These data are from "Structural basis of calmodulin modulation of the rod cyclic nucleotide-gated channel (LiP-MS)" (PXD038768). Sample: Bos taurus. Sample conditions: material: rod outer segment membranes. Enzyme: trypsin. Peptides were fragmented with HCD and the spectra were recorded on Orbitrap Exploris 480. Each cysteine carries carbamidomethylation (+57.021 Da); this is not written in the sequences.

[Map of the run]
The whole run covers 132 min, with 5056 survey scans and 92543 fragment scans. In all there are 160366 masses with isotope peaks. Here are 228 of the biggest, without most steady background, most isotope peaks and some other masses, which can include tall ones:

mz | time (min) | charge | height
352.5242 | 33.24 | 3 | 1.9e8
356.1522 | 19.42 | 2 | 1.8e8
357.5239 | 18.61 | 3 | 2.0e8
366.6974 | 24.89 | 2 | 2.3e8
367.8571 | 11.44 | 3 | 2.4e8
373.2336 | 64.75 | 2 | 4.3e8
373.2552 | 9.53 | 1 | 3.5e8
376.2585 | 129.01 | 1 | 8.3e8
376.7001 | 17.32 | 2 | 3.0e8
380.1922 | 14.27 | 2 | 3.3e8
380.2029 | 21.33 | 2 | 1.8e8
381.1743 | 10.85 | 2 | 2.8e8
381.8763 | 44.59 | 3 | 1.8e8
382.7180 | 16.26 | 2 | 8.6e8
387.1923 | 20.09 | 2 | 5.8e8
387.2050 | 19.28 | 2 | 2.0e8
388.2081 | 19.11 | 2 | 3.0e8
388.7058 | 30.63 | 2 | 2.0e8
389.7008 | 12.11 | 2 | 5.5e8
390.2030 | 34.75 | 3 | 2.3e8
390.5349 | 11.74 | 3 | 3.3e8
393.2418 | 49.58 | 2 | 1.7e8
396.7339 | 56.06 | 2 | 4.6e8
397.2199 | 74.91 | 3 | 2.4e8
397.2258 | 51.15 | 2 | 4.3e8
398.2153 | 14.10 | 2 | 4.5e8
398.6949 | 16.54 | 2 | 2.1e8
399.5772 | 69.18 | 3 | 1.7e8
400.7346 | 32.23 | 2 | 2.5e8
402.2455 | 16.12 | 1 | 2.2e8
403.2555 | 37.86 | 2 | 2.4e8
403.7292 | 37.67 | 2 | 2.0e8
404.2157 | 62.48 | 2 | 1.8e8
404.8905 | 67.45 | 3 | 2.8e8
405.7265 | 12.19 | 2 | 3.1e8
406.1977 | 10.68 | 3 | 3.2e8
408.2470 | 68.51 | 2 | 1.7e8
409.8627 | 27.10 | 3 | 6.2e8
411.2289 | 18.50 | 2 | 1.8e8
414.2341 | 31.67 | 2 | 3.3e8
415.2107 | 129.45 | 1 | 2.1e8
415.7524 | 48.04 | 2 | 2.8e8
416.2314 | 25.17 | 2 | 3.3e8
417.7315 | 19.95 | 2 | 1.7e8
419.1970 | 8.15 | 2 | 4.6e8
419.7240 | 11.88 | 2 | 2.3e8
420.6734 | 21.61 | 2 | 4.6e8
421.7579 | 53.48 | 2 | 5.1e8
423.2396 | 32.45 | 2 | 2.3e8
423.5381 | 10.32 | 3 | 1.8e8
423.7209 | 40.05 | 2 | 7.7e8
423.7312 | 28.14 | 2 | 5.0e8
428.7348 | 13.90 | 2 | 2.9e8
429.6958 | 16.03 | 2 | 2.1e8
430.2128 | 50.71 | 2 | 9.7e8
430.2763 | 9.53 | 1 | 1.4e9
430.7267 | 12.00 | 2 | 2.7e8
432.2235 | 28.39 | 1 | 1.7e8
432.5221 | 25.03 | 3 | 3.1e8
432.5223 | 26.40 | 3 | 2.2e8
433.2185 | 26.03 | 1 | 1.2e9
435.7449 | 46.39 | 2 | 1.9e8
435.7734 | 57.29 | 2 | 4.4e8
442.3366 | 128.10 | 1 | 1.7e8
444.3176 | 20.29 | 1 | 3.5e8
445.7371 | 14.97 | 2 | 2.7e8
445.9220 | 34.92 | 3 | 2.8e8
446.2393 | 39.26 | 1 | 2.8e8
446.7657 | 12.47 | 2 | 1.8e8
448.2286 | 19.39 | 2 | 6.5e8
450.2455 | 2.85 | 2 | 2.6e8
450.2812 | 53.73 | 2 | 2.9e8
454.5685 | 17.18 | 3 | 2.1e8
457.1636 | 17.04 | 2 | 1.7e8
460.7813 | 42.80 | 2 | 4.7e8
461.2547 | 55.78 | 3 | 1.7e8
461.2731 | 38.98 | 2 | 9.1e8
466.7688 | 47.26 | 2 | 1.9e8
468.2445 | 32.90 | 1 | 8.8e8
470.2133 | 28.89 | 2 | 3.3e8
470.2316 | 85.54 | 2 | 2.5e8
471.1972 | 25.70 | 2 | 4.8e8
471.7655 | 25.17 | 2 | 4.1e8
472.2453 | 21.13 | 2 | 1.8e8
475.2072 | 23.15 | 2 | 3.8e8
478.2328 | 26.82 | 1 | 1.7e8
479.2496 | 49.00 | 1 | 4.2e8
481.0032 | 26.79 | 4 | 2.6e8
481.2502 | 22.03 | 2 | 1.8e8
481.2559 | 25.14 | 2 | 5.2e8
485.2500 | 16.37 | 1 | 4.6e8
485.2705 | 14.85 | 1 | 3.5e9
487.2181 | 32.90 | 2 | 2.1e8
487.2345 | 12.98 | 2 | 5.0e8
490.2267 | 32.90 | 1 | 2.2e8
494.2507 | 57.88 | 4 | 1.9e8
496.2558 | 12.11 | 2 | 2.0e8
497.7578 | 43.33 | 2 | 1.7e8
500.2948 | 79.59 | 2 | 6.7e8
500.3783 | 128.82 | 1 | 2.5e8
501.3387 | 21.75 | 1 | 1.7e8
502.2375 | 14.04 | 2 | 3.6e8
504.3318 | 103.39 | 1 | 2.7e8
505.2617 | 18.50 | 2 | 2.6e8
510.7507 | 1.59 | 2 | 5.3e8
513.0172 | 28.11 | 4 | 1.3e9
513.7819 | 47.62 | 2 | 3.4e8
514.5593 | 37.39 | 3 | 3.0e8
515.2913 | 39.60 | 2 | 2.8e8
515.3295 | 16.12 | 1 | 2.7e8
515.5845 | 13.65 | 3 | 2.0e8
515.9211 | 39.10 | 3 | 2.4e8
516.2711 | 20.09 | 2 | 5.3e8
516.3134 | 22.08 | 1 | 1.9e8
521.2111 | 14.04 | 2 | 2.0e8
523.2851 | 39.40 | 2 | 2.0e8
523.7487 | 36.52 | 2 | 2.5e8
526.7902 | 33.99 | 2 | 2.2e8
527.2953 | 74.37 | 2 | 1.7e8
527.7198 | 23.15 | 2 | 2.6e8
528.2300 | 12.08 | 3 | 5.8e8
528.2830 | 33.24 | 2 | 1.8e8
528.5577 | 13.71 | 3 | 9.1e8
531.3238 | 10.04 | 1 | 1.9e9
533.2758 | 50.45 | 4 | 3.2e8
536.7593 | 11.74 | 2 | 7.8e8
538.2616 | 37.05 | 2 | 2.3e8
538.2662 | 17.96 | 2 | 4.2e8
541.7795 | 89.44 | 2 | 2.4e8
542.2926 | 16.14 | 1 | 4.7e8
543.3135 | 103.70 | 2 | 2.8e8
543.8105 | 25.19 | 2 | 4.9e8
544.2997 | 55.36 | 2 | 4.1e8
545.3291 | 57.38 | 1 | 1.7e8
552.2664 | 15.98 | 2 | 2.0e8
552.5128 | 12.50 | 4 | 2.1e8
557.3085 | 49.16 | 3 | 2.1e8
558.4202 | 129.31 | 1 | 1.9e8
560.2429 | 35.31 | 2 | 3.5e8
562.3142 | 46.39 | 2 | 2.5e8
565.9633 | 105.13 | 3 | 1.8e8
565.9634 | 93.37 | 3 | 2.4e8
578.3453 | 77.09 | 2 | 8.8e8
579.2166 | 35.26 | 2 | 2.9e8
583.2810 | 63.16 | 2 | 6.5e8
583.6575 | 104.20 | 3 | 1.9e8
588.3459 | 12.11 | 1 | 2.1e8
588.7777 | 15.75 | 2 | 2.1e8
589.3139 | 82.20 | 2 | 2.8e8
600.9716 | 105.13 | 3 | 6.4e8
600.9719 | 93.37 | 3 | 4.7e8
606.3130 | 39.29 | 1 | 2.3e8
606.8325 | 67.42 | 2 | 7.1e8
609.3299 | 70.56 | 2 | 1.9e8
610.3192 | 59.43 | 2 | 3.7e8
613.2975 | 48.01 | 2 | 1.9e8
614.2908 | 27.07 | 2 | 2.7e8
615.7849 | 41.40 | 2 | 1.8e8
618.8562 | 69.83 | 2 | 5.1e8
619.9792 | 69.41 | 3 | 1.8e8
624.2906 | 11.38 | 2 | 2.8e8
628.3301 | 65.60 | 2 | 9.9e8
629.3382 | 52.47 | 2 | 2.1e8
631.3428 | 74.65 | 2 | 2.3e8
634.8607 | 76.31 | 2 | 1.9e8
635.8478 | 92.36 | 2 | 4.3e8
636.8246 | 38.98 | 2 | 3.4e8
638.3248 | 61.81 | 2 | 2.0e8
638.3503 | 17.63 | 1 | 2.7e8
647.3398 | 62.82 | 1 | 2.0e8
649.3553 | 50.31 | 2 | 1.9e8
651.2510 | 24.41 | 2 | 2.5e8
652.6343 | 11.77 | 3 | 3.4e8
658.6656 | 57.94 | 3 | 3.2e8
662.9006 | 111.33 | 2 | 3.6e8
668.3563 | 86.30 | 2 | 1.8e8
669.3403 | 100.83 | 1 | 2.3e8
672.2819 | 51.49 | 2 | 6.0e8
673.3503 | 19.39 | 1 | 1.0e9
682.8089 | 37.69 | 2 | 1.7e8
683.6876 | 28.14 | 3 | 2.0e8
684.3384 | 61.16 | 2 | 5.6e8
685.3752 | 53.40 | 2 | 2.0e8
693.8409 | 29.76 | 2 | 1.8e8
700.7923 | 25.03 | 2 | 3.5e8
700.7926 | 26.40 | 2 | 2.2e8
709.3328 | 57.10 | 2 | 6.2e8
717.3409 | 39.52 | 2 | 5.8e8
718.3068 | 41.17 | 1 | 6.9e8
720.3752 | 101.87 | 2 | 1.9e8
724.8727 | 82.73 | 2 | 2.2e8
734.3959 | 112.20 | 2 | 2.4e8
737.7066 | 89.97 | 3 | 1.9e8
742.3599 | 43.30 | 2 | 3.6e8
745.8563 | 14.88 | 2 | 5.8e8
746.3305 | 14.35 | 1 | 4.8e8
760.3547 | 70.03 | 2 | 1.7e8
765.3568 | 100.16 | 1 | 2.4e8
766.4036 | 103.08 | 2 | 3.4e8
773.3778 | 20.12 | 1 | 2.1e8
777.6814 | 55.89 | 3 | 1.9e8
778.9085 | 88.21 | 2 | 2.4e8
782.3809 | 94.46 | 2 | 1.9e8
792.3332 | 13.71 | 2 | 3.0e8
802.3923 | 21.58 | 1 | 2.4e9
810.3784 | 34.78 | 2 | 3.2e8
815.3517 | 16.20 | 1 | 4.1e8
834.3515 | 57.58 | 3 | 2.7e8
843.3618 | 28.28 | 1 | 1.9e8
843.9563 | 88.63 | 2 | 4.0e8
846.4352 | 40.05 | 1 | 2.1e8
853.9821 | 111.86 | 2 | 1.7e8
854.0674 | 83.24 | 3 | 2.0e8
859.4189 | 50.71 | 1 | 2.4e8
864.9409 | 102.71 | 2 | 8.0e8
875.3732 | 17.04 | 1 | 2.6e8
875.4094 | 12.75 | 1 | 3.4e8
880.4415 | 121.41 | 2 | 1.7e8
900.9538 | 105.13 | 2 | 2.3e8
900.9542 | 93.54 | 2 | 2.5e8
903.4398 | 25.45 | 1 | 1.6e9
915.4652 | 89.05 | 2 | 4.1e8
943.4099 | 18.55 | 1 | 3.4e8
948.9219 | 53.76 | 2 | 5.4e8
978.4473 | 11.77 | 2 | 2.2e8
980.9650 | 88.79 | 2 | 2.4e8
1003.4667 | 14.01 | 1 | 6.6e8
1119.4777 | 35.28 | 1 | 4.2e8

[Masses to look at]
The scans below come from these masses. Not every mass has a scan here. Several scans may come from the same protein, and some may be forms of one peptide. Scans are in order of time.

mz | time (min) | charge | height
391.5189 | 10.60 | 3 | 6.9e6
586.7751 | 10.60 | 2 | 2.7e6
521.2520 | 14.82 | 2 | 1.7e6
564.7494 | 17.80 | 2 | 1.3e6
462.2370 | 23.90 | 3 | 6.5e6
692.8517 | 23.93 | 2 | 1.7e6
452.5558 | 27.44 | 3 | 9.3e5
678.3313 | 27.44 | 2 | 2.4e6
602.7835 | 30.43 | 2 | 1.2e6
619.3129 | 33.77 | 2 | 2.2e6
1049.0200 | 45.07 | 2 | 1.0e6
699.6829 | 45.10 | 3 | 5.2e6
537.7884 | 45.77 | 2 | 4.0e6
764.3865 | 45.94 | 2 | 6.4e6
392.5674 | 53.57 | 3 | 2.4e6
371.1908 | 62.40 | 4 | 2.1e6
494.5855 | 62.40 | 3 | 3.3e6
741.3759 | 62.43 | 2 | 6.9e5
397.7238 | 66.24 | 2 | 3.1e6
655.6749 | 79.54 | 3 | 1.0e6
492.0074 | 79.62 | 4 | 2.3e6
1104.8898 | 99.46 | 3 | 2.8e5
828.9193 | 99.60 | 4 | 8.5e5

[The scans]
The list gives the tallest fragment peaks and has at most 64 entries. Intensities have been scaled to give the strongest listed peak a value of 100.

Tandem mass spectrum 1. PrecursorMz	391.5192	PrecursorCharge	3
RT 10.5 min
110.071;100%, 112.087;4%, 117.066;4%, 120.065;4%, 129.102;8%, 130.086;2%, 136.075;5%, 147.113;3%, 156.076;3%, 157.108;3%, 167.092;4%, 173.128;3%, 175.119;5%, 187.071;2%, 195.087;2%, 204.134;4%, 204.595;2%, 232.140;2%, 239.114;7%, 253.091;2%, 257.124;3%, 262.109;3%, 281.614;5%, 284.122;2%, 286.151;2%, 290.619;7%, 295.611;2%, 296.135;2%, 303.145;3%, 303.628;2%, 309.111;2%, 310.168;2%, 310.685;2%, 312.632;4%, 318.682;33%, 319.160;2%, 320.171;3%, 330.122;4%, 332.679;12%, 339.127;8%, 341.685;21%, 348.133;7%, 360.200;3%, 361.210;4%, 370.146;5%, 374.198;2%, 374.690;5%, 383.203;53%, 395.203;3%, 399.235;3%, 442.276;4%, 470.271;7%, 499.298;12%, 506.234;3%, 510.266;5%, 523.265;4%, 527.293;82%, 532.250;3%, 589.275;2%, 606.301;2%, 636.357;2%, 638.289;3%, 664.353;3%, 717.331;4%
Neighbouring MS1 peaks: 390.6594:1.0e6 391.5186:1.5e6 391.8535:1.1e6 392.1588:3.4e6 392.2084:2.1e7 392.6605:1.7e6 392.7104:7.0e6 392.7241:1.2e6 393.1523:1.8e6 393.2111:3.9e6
Peak identities:
mz,ion
110.071,imm. H
112.087,imm. R-NH3
129.102,y1-H2O
130.086,y1-NH3
136.075,imm. Y
147.113,y1
204.134,y2
303.145,b2-NH3
319.160,y3
320.171,b2
532.250,b4
589.275,b5
717.331,b6
Proposed peptide: YRPDGQHDGK
Certainty: 90%

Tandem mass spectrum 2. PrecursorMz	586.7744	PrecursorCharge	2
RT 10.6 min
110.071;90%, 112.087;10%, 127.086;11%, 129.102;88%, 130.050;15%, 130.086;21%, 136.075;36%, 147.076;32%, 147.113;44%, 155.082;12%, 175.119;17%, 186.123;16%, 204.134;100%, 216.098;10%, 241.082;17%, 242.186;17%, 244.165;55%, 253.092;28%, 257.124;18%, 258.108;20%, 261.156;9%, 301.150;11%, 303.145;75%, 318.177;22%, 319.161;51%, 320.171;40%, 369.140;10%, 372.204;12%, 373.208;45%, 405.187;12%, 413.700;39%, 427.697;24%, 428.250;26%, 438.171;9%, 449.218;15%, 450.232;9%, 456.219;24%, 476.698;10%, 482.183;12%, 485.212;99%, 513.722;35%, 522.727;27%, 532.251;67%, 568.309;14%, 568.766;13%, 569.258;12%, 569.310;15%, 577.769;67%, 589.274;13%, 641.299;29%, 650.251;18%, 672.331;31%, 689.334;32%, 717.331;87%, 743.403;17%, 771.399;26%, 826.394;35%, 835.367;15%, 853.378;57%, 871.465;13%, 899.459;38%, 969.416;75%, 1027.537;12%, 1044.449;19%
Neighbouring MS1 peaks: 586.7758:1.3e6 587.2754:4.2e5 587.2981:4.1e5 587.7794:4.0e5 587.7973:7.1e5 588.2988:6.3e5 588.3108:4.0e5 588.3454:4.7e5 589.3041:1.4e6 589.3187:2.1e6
Same neutral mass as scan 1, in a different charge state and at about the same time. Recurring here: that scan's b2, b4, b5, b6, y1, y2 and y3.
Peak identities:
mz,ion
110.071,imm. H
112.087,imm. R-NH3
129.102,y1-H2O
130.086,y1-NH3
136.075,imm. Y
147.113,y1
186.123,y2-H2O
204.134,y2
253.092,HD internal
301.150,y3-H2O
303.145,b2-NH3
319.161,y3
320.171,b2
427.697,b7++
438.171,DGQH internal
456.219,y4
476.698,b8-NH3++
485.212,b8++
513.722,b9++
532.251,b4
577.769,parent-H2O++
589.274,b5
641.299,y6
650.251,PDGQHD internal
689.334,a6
717.331,b6
835.367,y8-H2O
853.378,y8
969.416,b8
Proposed peptide: YRPDGQHDGK
Certainty: 99%

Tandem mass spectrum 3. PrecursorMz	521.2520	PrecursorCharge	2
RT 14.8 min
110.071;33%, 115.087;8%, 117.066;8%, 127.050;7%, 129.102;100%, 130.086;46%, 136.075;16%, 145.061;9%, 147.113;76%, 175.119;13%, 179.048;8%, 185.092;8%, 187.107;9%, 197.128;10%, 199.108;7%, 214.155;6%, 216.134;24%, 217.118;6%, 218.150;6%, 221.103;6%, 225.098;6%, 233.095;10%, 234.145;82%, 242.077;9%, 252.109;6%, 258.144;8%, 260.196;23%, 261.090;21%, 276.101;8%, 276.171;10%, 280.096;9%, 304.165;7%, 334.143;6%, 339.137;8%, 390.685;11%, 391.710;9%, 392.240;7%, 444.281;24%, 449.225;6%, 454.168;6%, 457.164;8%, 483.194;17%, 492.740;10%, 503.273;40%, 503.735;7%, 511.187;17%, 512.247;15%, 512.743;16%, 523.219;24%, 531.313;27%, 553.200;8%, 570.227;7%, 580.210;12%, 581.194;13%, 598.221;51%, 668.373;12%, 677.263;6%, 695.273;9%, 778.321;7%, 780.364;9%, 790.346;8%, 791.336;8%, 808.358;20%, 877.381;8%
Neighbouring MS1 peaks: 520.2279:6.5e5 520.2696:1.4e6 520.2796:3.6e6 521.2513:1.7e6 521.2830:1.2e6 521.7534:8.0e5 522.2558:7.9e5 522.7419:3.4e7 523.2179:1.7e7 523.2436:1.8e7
Peak identities:
mz,ion
110.071,imm. H
117.066,a2
127.050,b2-H2O
129.102,y1-H2O
130.086,y1-NH3
145.061,b2
147.113,y1
185.092,SP internal
216.134,y2-H2O
217.118,y2-NH3
225.098,HS internal
234.145,y2
242.077,b3-H2O
252.109,NH internal
339.137,b7-H2O++
391.710,y7++
444.281,y4
449.225,y8++
454.168,SDNH internal
483.194,a5
492.740,y9++
511.187,b5
512.247,parent-H2O++
512.743,parent-NH3++
531.313,y5
570.227,a6
580.210,b6-H2O
581.194,b6-NH3
598.221,b6
668.373,y6
677.263,b7-H2O
695.273,b7
780.364,a8
790.346,b8-H2O
791.336,b8-NH3
808.358,b8
877.381,b9-H2O
Proposed peptide: GSDNHSPISK
Certainty: 99%

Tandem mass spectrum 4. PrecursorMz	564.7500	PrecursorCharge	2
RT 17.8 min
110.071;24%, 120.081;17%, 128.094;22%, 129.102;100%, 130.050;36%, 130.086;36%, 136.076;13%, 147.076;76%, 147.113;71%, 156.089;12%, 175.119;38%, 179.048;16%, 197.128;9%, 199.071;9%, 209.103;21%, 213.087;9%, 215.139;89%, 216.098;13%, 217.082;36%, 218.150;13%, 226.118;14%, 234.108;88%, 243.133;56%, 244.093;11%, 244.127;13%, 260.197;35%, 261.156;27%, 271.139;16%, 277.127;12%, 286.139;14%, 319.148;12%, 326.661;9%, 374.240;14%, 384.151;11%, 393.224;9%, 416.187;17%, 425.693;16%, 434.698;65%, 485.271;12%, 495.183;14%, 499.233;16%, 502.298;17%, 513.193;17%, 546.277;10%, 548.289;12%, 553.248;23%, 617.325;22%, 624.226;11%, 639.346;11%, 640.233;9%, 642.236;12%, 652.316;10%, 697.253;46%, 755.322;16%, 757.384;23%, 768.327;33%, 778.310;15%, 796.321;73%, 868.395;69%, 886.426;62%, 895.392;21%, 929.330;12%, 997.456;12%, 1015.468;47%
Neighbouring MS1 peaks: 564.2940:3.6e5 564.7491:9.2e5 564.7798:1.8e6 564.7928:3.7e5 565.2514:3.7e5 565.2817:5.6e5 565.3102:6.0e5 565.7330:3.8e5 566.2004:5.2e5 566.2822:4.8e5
Peak identities:
mz,ion
110.071,imm. H
130.050,y1-NH3
147.076,y1
209.103,b2
216.098,y2-H2O
217.082,y2-NH3
234.108,y2
640.233,b7
697.253,b8
768.327,a9
778.310,b9-H2O
796.321,b9
895.392,b10
Proposed peptide: AHSDGGDGVVSQ
Certainty: 99%

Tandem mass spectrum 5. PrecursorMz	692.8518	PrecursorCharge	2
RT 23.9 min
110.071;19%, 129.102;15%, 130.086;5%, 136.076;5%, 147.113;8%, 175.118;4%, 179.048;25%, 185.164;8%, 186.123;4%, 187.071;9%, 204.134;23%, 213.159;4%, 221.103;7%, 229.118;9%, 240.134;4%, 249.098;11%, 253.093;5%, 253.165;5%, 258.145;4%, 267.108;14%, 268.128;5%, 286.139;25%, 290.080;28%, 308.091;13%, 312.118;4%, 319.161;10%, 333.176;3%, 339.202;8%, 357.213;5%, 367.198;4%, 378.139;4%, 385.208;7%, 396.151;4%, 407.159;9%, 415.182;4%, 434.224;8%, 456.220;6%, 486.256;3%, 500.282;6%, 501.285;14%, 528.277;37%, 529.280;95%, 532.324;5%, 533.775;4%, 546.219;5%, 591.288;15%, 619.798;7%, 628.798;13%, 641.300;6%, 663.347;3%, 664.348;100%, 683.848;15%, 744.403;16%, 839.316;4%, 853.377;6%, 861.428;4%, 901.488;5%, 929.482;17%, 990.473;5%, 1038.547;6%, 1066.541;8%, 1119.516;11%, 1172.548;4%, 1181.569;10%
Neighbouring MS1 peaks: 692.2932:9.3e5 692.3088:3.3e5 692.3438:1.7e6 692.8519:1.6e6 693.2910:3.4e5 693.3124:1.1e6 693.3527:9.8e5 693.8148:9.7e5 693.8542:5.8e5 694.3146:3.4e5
Against scan 1, the neutral mass is about 212.15 Da heavier. The peaks in common include scan 1's y1, y2 and y3. Moved by the same mass: scan 1's b2 to 532.324 (b4 here), b4 to 744.403 (b6 here), b6 to 929.482 (b8 here).
Peak identities:
mz,ion
110.071,imm. H
129.102,y1-H2O
130.086,y1-NH3
136.076,imm. Y
147.113,y1
185.164,a2
186.123,y2-H2O
204.134,y2
213.159,b2
319.161,y3
456.220,y4
532.324,b4
533.775,b9++
591.288,b10++
619.798,b11++
641.300,y6
683.848,parent-H2O++
744.403,b6
853.377,y8
901.488,a8
929.482,b8
1038.547,a9
1066.541,b9
1172.548,y10
1181.569,b10
Proposed peptide: VLYRPDGQHDGK
Certainty: 99%
Likely interfering peptide: EHEEAENITEGK (2+), giving b2 267.108, y3 333.176, b3 396.151, y4 434.224, b7 839.316, y8 861.428, y9 990.473, y10 1119.516

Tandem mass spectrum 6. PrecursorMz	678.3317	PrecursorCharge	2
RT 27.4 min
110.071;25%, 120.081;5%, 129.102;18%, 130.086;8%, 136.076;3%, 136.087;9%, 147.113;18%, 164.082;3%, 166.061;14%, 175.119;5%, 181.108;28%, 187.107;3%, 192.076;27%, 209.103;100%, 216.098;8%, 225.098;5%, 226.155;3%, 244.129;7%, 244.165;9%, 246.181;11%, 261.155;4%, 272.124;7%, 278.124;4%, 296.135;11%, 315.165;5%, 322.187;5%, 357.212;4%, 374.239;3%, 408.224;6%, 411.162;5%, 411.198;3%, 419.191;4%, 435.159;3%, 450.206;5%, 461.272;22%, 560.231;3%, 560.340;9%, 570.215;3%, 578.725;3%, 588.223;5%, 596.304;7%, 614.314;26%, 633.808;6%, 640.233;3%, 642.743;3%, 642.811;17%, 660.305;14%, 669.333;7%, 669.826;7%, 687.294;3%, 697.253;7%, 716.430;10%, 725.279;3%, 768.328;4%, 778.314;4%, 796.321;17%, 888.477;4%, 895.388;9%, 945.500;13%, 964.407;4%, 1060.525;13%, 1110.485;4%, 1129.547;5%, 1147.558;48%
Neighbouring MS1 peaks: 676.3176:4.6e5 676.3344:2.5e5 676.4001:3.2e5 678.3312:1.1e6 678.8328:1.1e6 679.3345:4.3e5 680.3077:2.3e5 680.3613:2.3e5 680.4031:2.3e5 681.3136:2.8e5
Relative to scan 4, this peptide measures about 227.16 Da heavier. Shared peaks include that scan's b2, b7, b8, b9 and b10. Shifted by that mass: that scan's y1 to 374.239 (y3 here), y2 to 461.272 (y4 here).
Peak identities:
mz,ion
110.071,imm. H
129.102,y1-H2O
130.086,y1-NH3
147.113,y1
181.108,a2
187.107,VS internal
209.103,b2
216.098,SQ internal
225.098,HS internal
246.181,y2
272.124,DGV internal
278.124,b3-H2O
296.135,b3
315.165,VSQ internal
357.212,y3-NH3
374.239,y3
411.162,b4
461.272,y4
560.340,y5
633.808,y13-H2O++
640.233,b7
642.811,y13++
697.253,b8
716.430,y7
768.328,a9
778.314,b9-H2O
796.321,b9
888.477,y9
895.388,b10
945.500,y10
964.407,b11-H2O
1060.525,y11
1110.485,b12
1129.547,y12-H2O
1147.558,y12
Proposed peptide: AHSDGGDGVVSQVK
Certainty: 99%

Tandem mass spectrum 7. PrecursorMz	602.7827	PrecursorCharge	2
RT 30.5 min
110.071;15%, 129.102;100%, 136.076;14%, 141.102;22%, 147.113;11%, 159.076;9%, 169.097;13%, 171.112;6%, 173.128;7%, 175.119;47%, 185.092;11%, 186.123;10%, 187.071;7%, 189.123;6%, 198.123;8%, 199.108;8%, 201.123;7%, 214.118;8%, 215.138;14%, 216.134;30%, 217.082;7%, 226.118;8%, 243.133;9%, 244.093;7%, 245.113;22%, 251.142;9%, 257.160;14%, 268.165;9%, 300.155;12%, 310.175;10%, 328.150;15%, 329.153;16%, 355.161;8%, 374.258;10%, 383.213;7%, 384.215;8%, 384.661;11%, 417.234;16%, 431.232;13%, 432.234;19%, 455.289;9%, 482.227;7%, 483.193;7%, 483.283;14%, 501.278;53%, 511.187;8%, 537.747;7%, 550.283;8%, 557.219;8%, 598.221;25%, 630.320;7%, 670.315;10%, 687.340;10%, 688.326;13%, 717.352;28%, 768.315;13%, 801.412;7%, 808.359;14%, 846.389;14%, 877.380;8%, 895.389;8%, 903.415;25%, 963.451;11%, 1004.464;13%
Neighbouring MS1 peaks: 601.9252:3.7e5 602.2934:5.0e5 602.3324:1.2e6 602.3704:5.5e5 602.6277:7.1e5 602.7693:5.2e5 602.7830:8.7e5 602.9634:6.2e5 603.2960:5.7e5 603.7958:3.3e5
Against scan 3, this peptide measures about 163.06 Da heavier. The peaks in common include that scan's b5, b6 and b8. Shifted by that mass: that scan's y1 to 310.175 (y2 here).
Peak identities:
mz,ion
110.071,imm. H
136.076,imm. Y
310.175,y2
483.193,a5
511.187,b5
598.221,b6
808.359,b8
877.380,b9-H2O
895.389,b9
Proposed peptide: GSDNHSPISKY
Certainty: 65%
Competing matches: another sequence or form, probability 35%

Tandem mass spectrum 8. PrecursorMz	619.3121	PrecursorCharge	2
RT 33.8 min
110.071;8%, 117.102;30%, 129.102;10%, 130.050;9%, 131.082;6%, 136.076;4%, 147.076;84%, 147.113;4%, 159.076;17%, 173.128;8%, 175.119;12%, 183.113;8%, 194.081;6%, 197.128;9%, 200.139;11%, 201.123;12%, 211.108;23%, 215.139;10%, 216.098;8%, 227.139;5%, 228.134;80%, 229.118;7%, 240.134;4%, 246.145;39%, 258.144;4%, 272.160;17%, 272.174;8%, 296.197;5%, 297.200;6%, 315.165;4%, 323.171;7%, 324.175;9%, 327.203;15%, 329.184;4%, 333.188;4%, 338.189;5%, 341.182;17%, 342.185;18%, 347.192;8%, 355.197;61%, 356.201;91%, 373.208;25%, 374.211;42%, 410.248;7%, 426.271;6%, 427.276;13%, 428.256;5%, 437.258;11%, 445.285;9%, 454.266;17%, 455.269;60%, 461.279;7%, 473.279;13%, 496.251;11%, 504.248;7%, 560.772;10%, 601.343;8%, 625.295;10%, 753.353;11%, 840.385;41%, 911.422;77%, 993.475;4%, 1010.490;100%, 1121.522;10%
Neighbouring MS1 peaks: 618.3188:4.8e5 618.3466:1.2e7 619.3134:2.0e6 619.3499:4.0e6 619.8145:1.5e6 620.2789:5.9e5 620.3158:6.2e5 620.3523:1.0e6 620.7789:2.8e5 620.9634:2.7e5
Peak identities:
mz,ion
136.076,imm. Y
175.119,y1
200.139,a2
211.108,b2-NH3
228.134,b2
240.134,VAS-H2O internal
258.144,VAS internal
327.203,b3
333.188,y3
496.251,y4
560.772,y10-H2O++
625.295,y5
753.353,y6
840.385,y7
911.422,y8
1010.490,y9
1121.522,y10-NH3
Proposed peptide: VQVASQEYSAR
Certainty: 99%

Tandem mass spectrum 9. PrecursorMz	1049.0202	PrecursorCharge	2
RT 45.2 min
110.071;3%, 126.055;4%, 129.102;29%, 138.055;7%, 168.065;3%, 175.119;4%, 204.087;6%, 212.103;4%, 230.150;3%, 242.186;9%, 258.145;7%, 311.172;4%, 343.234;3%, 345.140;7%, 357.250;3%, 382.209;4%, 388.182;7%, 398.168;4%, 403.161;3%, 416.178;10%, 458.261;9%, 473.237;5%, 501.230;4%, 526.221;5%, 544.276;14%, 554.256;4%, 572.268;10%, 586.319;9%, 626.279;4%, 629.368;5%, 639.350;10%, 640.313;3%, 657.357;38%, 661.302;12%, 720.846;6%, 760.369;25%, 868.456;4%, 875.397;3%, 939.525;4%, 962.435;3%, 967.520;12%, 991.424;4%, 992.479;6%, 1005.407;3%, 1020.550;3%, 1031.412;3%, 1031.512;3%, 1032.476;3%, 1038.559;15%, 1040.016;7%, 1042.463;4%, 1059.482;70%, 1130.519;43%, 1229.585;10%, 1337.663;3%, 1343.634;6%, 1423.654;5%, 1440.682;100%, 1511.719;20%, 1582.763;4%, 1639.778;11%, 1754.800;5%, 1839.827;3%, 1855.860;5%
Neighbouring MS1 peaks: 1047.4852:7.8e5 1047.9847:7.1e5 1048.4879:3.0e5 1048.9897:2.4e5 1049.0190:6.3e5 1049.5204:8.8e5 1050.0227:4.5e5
Peak identities:
mz,ion
175.119,y1
212.103,PN internal
230.150,KT internal
242.186,b2
311.172,PNV internal
343.234,b3
345.140,TDGA internal
382.209,APNV internal
458.261,b4
586.319,b6
639.350,b7-H2O
657.357,b7
661.302,y8
720.846,y16++
760.369,y9
868.456,b9
875.397,y10
939.525,a10
962.435,y11
967.520,b10
992.479,y22++
1020.550,b11-H2O
1038.559,b11
1040.016,parent-H2O++
1042.463,y12-NH3
1059.482,y12
1130.519,y13
1229.585,y14
1337.663,b14
1343.634,y15
1423.654,y16-NH3
1440.682,y16
1511.719,y17
1582.763,y18
1639.778,y19
1754.800,y20
1855.860,y21
Proposed peptide: IKTDGAAPNVAPSDVGGGGGSNR
Certainty: 99%

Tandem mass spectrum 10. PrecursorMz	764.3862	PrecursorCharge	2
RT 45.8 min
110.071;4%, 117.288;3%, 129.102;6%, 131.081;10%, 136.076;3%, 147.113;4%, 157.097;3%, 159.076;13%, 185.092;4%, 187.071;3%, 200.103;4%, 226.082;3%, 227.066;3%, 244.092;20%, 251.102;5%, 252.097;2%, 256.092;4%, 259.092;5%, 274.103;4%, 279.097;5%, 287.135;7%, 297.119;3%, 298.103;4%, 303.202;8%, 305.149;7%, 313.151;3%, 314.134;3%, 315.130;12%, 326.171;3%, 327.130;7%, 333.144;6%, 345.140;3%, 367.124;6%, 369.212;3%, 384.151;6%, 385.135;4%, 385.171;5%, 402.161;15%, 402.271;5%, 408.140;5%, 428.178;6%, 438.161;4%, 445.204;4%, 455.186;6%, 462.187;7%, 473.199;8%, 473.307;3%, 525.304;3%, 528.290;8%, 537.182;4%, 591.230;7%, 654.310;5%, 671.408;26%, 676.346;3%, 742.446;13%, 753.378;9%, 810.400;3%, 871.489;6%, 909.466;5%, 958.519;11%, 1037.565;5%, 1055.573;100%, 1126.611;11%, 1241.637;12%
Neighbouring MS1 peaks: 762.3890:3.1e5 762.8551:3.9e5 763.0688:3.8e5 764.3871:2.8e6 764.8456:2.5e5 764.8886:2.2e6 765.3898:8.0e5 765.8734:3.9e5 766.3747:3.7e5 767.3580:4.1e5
Peak identities:
mz,ion
129.102,y1-H2O
131.081,a2
147.113,y1
157.097,VG internal
159.076,b2
185.092,PS internal
187.071,DA internal
200.103,AQ internal
244.092,QD internal
287.135,b3
303.202,y3
314.134,PSE internal
315.130,AQD internal
369.212,PTAV internal
384.151,b4-H2O
385.135,b4-NH3
385.171,APSE internal
402.161,b4
402.271,y4
445.204,a5
455.186,b5-H2O
473.199,b5
473.307,y5
525.304,PTAVGV internal
528.290,y11++
671.408,y7
676.346,y14-H2O++
742.446,y8
871.489,y9
958.519,y10
1037.565,y11-H2O
1055.573,y11
1126.611,y12
1241.637,y13
Proposed peptide: SAQDAPSEAPTAVGVK
Certainty: 99%

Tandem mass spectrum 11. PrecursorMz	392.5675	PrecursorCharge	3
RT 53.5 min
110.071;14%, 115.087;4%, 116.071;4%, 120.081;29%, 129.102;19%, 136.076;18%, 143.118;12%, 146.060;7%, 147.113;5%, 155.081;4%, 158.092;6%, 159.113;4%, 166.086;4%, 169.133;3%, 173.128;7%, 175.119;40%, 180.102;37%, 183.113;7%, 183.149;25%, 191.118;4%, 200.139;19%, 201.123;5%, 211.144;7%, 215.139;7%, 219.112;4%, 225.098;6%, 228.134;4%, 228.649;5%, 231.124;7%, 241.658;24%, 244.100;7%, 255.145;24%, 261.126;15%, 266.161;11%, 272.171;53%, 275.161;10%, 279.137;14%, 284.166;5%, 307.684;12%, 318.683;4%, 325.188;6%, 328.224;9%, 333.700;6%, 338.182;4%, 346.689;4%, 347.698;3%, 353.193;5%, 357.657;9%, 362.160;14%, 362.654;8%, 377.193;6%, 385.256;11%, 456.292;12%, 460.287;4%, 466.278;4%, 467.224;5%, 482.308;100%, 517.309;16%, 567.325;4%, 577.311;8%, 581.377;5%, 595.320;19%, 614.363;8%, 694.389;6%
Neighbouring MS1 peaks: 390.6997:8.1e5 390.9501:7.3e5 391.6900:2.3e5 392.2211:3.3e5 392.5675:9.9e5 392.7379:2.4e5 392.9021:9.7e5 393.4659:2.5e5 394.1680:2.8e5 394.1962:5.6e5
Peak identities:
mz,ion
110.071,imm. H
158.092,y1-NH3
173.128,SI-CO internal
175.119,y1
183.113,SI-H2O internal
183.149,PI-CO internal
201.123,SI internal
211.144,PI internal
225.098,HS internal
241.658,y4++
255.145,y2-NH3
266.161,b2
272.171,y2
338.182,HSI internal
347.698,b6++
353.193,b3
385.256,y3
466.278,b4
467.224,HSIE internal
482.308,y4
567.325,a5
577.311,b5-H2O
581.377,y5
595.320,b5
694.389,b6
Proposed peptide: KHSIEVPIPR
Certainty: 99%

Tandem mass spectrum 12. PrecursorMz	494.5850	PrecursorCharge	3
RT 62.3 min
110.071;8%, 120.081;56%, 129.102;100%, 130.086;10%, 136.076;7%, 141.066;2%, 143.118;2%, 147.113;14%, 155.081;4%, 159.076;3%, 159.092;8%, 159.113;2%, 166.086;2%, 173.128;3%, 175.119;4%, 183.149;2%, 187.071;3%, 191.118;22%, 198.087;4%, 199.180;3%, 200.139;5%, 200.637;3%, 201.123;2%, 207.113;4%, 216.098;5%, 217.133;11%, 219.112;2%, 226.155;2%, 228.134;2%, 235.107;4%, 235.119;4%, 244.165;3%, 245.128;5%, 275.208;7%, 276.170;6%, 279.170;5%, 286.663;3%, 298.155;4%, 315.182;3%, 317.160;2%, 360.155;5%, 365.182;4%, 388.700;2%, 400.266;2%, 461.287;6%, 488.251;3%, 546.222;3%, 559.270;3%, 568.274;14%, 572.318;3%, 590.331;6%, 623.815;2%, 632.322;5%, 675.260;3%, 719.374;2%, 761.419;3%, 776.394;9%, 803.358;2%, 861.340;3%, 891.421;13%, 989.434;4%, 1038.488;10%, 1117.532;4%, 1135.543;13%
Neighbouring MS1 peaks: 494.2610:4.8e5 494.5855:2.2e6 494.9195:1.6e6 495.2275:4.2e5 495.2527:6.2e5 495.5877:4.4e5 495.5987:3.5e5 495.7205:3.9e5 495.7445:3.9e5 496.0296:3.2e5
Peak identities:
mz,ion
120.081,imm. F
129.102,y1-H2O
130.086,y1-NH3
147.113,y1
159.076,GE-CO internal
159.092,imm. W
187.071,GE internal
191.118,a2
217.133,PF-CO internal
219.112,b2
226.155,KP internal
245.128,PF internal
275.208,y2
276.170,FK internal
286.663,y4-H2O++
315.182,WK internal
360.155,PFD internal
388.700,y6++
461.287,y3
488.251,KPFD internal
546.222,PFDGE internal
559.270,y9-H2O++
568.274,y9++
572.318,y4-H2O
590.331,y4
632.322,y10++
675.260,PFDGEE internal
719.374,y5
776.394,y6
891.421,y7
1038.488,y8
1117.532,y9-H2O
1135.543,y9
Proposed peptide: AFKPFDGEEWKK
Certainty: 99%

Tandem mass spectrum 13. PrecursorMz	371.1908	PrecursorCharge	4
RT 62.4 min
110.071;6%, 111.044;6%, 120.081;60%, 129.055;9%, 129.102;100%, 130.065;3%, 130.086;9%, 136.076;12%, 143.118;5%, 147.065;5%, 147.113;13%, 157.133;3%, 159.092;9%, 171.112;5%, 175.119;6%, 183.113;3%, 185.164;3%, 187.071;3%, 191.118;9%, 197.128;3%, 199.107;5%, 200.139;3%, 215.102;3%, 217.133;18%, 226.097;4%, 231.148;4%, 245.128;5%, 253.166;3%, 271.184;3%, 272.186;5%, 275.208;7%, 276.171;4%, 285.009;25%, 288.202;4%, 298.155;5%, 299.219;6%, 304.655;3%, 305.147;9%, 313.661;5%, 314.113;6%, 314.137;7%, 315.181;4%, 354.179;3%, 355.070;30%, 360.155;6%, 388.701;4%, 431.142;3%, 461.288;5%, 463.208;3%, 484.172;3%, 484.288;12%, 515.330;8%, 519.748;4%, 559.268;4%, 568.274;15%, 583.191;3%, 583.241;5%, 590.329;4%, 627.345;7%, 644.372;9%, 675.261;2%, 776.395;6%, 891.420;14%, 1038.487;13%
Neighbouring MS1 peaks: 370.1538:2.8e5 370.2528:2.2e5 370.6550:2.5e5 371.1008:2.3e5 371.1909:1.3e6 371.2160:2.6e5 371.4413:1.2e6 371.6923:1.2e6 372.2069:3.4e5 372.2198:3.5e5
The same neutral mass as scan 12, at another charge and at about the same time. Recurring here: scan 12's y2, y3, y4, y6, y6++, y7, y8 and y9++.
Peak identities:
mz,ion
120.081,imm. F
129.102,y1-H2O
130.086,y1-NH3
147.113,y1
159.092,imm. W
191.118,a2
231.148,y3++
275.208,y2
360.155,PFD internal
388.701,y6++
431.142,DGEE internal
461.288,y3
519.748,y8++
559.268,y9-H2O++
568.274,y9++
590.329,y4
675.261,PFDGEE internal
776.395,y6
891.420,y7
1038.487,y8
Proposed peptide: AFKPFDGEEWKK
Certainty: 99%

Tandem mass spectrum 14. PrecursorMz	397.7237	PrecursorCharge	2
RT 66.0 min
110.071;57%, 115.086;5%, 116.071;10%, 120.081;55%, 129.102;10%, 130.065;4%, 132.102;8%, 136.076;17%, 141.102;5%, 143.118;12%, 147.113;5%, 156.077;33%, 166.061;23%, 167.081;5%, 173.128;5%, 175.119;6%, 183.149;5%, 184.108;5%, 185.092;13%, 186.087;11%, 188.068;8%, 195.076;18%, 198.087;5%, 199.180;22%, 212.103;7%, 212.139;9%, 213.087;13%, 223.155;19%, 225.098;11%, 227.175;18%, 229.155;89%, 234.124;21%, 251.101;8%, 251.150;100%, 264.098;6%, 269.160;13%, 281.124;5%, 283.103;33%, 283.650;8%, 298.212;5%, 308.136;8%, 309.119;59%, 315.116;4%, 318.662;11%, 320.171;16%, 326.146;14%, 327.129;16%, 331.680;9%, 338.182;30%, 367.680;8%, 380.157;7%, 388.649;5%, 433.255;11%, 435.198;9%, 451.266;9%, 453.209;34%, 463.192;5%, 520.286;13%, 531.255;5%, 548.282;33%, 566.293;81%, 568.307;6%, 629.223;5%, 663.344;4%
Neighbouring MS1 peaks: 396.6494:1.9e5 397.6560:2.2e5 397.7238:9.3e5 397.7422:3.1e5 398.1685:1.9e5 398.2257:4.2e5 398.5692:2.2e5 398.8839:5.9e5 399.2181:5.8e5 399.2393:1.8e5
Peak identities:
mz,ion
110.071,imm. H
132.102,y1
225.098,b2
229.155,y2
283.650,b5++
320.171,b3-H2O
338.182,b3
548.282,b5-H2O
566.293,b5
663.344,b6
Proposed peptide: HSIEVPI
Certainty: 80%
Competing matches: another sequence or form, probability 20%

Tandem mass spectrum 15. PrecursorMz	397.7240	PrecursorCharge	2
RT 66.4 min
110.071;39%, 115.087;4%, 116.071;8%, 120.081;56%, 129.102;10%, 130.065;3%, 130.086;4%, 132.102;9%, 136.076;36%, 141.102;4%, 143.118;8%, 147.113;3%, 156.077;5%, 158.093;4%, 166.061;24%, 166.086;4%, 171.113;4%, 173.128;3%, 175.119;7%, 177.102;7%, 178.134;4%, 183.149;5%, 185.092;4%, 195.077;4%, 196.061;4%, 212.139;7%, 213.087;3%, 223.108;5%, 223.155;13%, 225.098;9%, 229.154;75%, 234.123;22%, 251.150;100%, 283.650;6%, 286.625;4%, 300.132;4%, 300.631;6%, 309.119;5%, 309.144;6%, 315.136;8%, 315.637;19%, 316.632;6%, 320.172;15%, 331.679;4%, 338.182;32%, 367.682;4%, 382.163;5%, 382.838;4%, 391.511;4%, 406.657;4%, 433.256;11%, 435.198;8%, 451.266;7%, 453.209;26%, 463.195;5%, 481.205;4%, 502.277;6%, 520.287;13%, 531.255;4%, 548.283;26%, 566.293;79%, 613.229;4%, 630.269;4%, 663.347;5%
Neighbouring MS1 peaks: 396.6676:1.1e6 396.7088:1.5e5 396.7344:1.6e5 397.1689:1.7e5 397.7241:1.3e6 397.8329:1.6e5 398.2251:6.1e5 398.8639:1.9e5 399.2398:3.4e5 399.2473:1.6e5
Peak identities:
mz,ion
110.071,imm. H
132.102,y1
225.098,b2
229.154,y2
283.650,b5++
320.172,b3-H2O
338.182,b3
548.283,b5-H2O
566.293,b5
663.347,b6
Proposed peptide: HSIEVPI
Certainty: 70%
Competing matches: another sequence or form, probability 30%

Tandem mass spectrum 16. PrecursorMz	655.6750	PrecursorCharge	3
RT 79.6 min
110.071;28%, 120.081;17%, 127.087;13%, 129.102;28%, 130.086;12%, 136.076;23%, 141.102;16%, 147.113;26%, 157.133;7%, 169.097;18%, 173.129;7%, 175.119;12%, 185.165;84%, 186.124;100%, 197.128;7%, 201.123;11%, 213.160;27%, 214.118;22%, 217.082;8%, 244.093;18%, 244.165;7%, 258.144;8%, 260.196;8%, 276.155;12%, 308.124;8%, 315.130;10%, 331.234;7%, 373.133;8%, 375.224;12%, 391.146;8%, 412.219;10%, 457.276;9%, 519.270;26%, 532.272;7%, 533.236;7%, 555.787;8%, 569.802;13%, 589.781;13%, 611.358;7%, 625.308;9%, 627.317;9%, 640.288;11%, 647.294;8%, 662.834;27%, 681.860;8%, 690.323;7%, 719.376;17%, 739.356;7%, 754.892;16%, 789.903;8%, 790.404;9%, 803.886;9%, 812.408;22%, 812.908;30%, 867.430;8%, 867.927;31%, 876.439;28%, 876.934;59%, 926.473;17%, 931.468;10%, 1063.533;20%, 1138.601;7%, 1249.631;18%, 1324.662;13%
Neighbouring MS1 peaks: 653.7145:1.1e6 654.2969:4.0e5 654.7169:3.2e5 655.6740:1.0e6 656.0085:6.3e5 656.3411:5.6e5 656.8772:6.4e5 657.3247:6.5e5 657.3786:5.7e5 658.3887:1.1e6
Peak identities:
mz,ion
110.071,imm. H
129.102,y1-H2O
130.086,y1-NH3
147.113,y1
185.165,a2
213.160,b2
258.144,y2-H2O
276.155,y2
375.224,y3
391.146,SSSE internal
532.272,y8++
611.358,y5
681.860,y11++
789.903,y13++
790.404,y13++ M+1
867.927,y15-H2O++
876.934,y15++
926.473,y7
1063.533,y8
1249.631,y10
Proposed peptide: VLSSSEISVHWEHVVEK
Certainty: 99%

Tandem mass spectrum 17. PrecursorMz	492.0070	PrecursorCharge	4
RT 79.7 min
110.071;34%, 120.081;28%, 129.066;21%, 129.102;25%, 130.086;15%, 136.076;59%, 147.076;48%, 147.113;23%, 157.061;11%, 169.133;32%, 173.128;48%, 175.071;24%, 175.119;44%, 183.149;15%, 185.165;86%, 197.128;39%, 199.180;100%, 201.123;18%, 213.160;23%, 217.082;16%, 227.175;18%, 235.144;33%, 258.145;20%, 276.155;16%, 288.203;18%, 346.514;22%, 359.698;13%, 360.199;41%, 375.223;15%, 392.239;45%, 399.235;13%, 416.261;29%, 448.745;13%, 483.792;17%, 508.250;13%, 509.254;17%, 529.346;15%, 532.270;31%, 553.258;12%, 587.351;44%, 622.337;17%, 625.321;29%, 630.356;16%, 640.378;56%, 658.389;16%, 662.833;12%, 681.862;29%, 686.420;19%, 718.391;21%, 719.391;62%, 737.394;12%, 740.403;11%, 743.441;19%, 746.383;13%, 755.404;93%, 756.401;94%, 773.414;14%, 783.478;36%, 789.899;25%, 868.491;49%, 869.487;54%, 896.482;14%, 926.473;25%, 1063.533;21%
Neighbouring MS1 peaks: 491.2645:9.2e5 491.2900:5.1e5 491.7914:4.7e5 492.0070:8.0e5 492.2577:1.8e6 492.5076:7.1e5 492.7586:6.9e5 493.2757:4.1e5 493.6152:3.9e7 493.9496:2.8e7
Same neutral mass as scan 16, at another charge and at about the same time. The peaks in common include scan 16's y1, y2, y3, y7, y8, y8++, y11++ and y13++.
Peak identities:
mz,ion
110.071,imm. H
129.102,y1-H2O
130.086,y1-NH3
147.113,y1
185.165,a2
213.160,b2
258.145,y2-H2O
276.155,y2
375.223,y3
532.270,y8++
625.321,y10++
681.862,y11++
746.383,y12++
789.899,y13++
926.473,y7
1063.533,y8
Proposed peptide: VLSSSEISVHWEHVVEK
Certainty: 99%

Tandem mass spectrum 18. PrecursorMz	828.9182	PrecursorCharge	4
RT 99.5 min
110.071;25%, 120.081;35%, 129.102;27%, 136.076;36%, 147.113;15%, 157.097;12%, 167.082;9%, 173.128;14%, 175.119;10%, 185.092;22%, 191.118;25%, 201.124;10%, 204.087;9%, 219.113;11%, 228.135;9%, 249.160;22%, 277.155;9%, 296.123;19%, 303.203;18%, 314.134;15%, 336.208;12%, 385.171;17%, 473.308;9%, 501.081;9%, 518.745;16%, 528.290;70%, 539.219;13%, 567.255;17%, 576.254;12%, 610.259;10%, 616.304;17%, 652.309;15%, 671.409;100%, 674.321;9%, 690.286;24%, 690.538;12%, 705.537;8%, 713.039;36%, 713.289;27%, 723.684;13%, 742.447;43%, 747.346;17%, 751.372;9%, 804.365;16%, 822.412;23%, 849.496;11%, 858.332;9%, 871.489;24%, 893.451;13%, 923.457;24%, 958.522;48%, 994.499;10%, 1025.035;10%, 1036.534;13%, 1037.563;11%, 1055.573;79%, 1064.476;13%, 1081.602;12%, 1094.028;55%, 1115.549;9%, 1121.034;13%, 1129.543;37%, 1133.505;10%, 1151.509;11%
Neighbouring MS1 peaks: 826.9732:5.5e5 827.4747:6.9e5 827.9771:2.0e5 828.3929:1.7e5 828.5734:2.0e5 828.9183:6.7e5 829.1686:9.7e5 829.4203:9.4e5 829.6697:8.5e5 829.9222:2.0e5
Against scan 10, the neutral mass is about 1784.89 Da heavier. Shared peaks include that scan's y3, y5, y7, y8, y9, y10, y11 and y11++.
Peak identities:
mz,ion
110.071,imm. H
120.081,imm. F
129.102,y1-H2O
136.076,imm. Y
147.113,y1
157.097,VG internal
167.082,PS-H2O internal
173.128,SL-CO internal
185.092,PS internal
191.118,a2
201.124,SL internal
219.113,b2
228.135,AVG internal
296.123,PSE-H2O internal
303.203,y3
314.134,PSE internal
336.208,y7++
385.171,APSE internal
473.308,y5
528.290,y11++
567.255,b11-H2O++
576.254,b11++
671.409,y7
674.321,b13-H2O++
742.447,y8
747.346,b7
804.365,b8
871.489,y9
893.451,b17++
958.522,y10
1025.035,y21++
1037.563,y11-H2O
1055.573,y11
1064.476,b10
1094.028,b21++
1121.034,b22-NH3++
1129.543,b22++
1133.505,b11-H2O
1151.509,b11
Proposed peptide: AFNNKGDGPYSLTAVIHSAQDAPSEAPTAVGVK
Certainty: 99%

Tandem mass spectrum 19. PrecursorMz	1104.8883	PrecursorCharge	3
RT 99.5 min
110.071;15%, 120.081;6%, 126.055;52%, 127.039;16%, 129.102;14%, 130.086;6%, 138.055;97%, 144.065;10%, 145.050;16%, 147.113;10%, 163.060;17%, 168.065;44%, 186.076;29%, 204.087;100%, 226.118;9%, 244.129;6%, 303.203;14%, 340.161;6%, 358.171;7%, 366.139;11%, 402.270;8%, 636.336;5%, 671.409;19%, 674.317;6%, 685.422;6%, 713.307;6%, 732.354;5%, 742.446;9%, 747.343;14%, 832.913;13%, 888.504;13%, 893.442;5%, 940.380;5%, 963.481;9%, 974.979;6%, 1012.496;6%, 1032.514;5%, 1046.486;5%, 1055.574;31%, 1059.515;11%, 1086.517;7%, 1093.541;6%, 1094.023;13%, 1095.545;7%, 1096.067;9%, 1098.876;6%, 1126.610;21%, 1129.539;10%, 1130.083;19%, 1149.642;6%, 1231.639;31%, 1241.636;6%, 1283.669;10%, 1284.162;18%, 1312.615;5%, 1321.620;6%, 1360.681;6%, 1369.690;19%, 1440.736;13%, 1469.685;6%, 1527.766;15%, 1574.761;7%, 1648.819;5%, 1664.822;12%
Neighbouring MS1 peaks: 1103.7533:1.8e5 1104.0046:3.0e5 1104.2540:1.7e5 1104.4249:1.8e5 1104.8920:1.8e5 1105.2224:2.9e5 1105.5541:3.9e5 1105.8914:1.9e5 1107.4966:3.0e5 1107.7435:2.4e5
Same neutral mass as scan 18, at another charge and at about the same time. Recurring here: scan 18's b17++, b21++, b22++, y1, y3, y7, y8 and y11.
Peak identities:
mz,ion
110.071,imm. H
120.081,imm. F
129.102,y1-H2O
130.086,y1-NH3
147.113,y1
303.203,y3
358.171,KGDG internal
402.270,y4
671.409,y7
674.317,b13-H2O++
742.446,y8
747.343,b7
832.913,y17++
893.442,b17++
963.481,b19-H2O++
1055.574,y11
1094.023,b21++
1098.876,parent-H2O+++
1126.610,y12
1129.539,b22++
1241.636,y13
1283.669,y26++
1284.162,y26++ M+1
1312.615,b26-H2O++
1321.620,b26++
1360.681,y28-H2O++
1369.690,y14
1440.736,y15
1527.766,y16
1574.761,b32-H2O++
1648.819,b16
1664.822,y17
Proposed peptide: AFNNKGDGPYSLTAVIHSAQDAPSEAPTAVGVK
Certainty: 90%

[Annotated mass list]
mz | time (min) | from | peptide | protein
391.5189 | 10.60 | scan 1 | YRPDGQHDGK | CNTN1
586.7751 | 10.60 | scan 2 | YRPDGQHDGK | CNTN1
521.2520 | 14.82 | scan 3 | GSDNHSPISK | CNTN1
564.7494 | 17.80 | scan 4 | AHSDGGDGVVSQ | CNTN1
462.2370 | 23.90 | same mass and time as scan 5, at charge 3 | VLYRPDGQHDGK | CNTN1
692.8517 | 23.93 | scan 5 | VLYRPDGQHDGK | CNTN1
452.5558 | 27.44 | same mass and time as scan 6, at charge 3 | AHSDGGDGVVSQVK | CNTN1
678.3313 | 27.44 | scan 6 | AHSDGGDGVVSQVK | CNTN1
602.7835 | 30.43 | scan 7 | GSDNHSPISKY (uncertain) | CNTN1, if the peptide is right
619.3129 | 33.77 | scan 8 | VQVASQEYSAR | CNTN1
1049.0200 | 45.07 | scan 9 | IKTDGAAPNVAPSDVGGGGGSNR | CNTN1
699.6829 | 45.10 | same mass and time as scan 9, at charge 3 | IKTDGAAPNVAPSDVGGGGGSNR | CNTN1
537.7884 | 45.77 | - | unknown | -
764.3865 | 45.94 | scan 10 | SAQDAPSEAPTAVGVK | CNTN1
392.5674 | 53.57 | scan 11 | KHSIEVPIPR | CNTN1
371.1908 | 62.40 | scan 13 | AFKPFDGEEWKK | CNTN1
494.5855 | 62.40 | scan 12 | AFKPFDGEEWKK | CNTN1
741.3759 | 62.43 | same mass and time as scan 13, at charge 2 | AFKPFDGEEWKK | CNTN1
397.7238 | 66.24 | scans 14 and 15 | HSIEVPI (uncertain) | CNTN1, if the peptide is right
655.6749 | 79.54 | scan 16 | VLSSSEISVHWEHVVEK | CNTN1
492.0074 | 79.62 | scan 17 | VLSSSEISVHWEHVVEK | CNTN1
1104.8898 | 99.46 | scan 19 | AFNNKGDGPYSLTAVIHSAQDAPSEAPTAVGVK | CNTN1
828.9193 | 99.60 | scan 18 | AFNNKGDGPYSLTAVIHSAQDAPSEAPTAVGVK | CNTN1

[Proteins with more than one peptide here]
- Scans 1, 2, 3, 4, 5, 6, 8, 9, 10, 11, 12, 13, 16, 17, 18 and 19: 12 peptides of Contactin-1 (CNTN1, Q28106). These scans cover residues 627-636, 699-721, 745-756, 786-835, 857-867, 942-953, 959-968 and 978-991 of its 1018 residues. Scans 7, 14 and 15 may belong here too.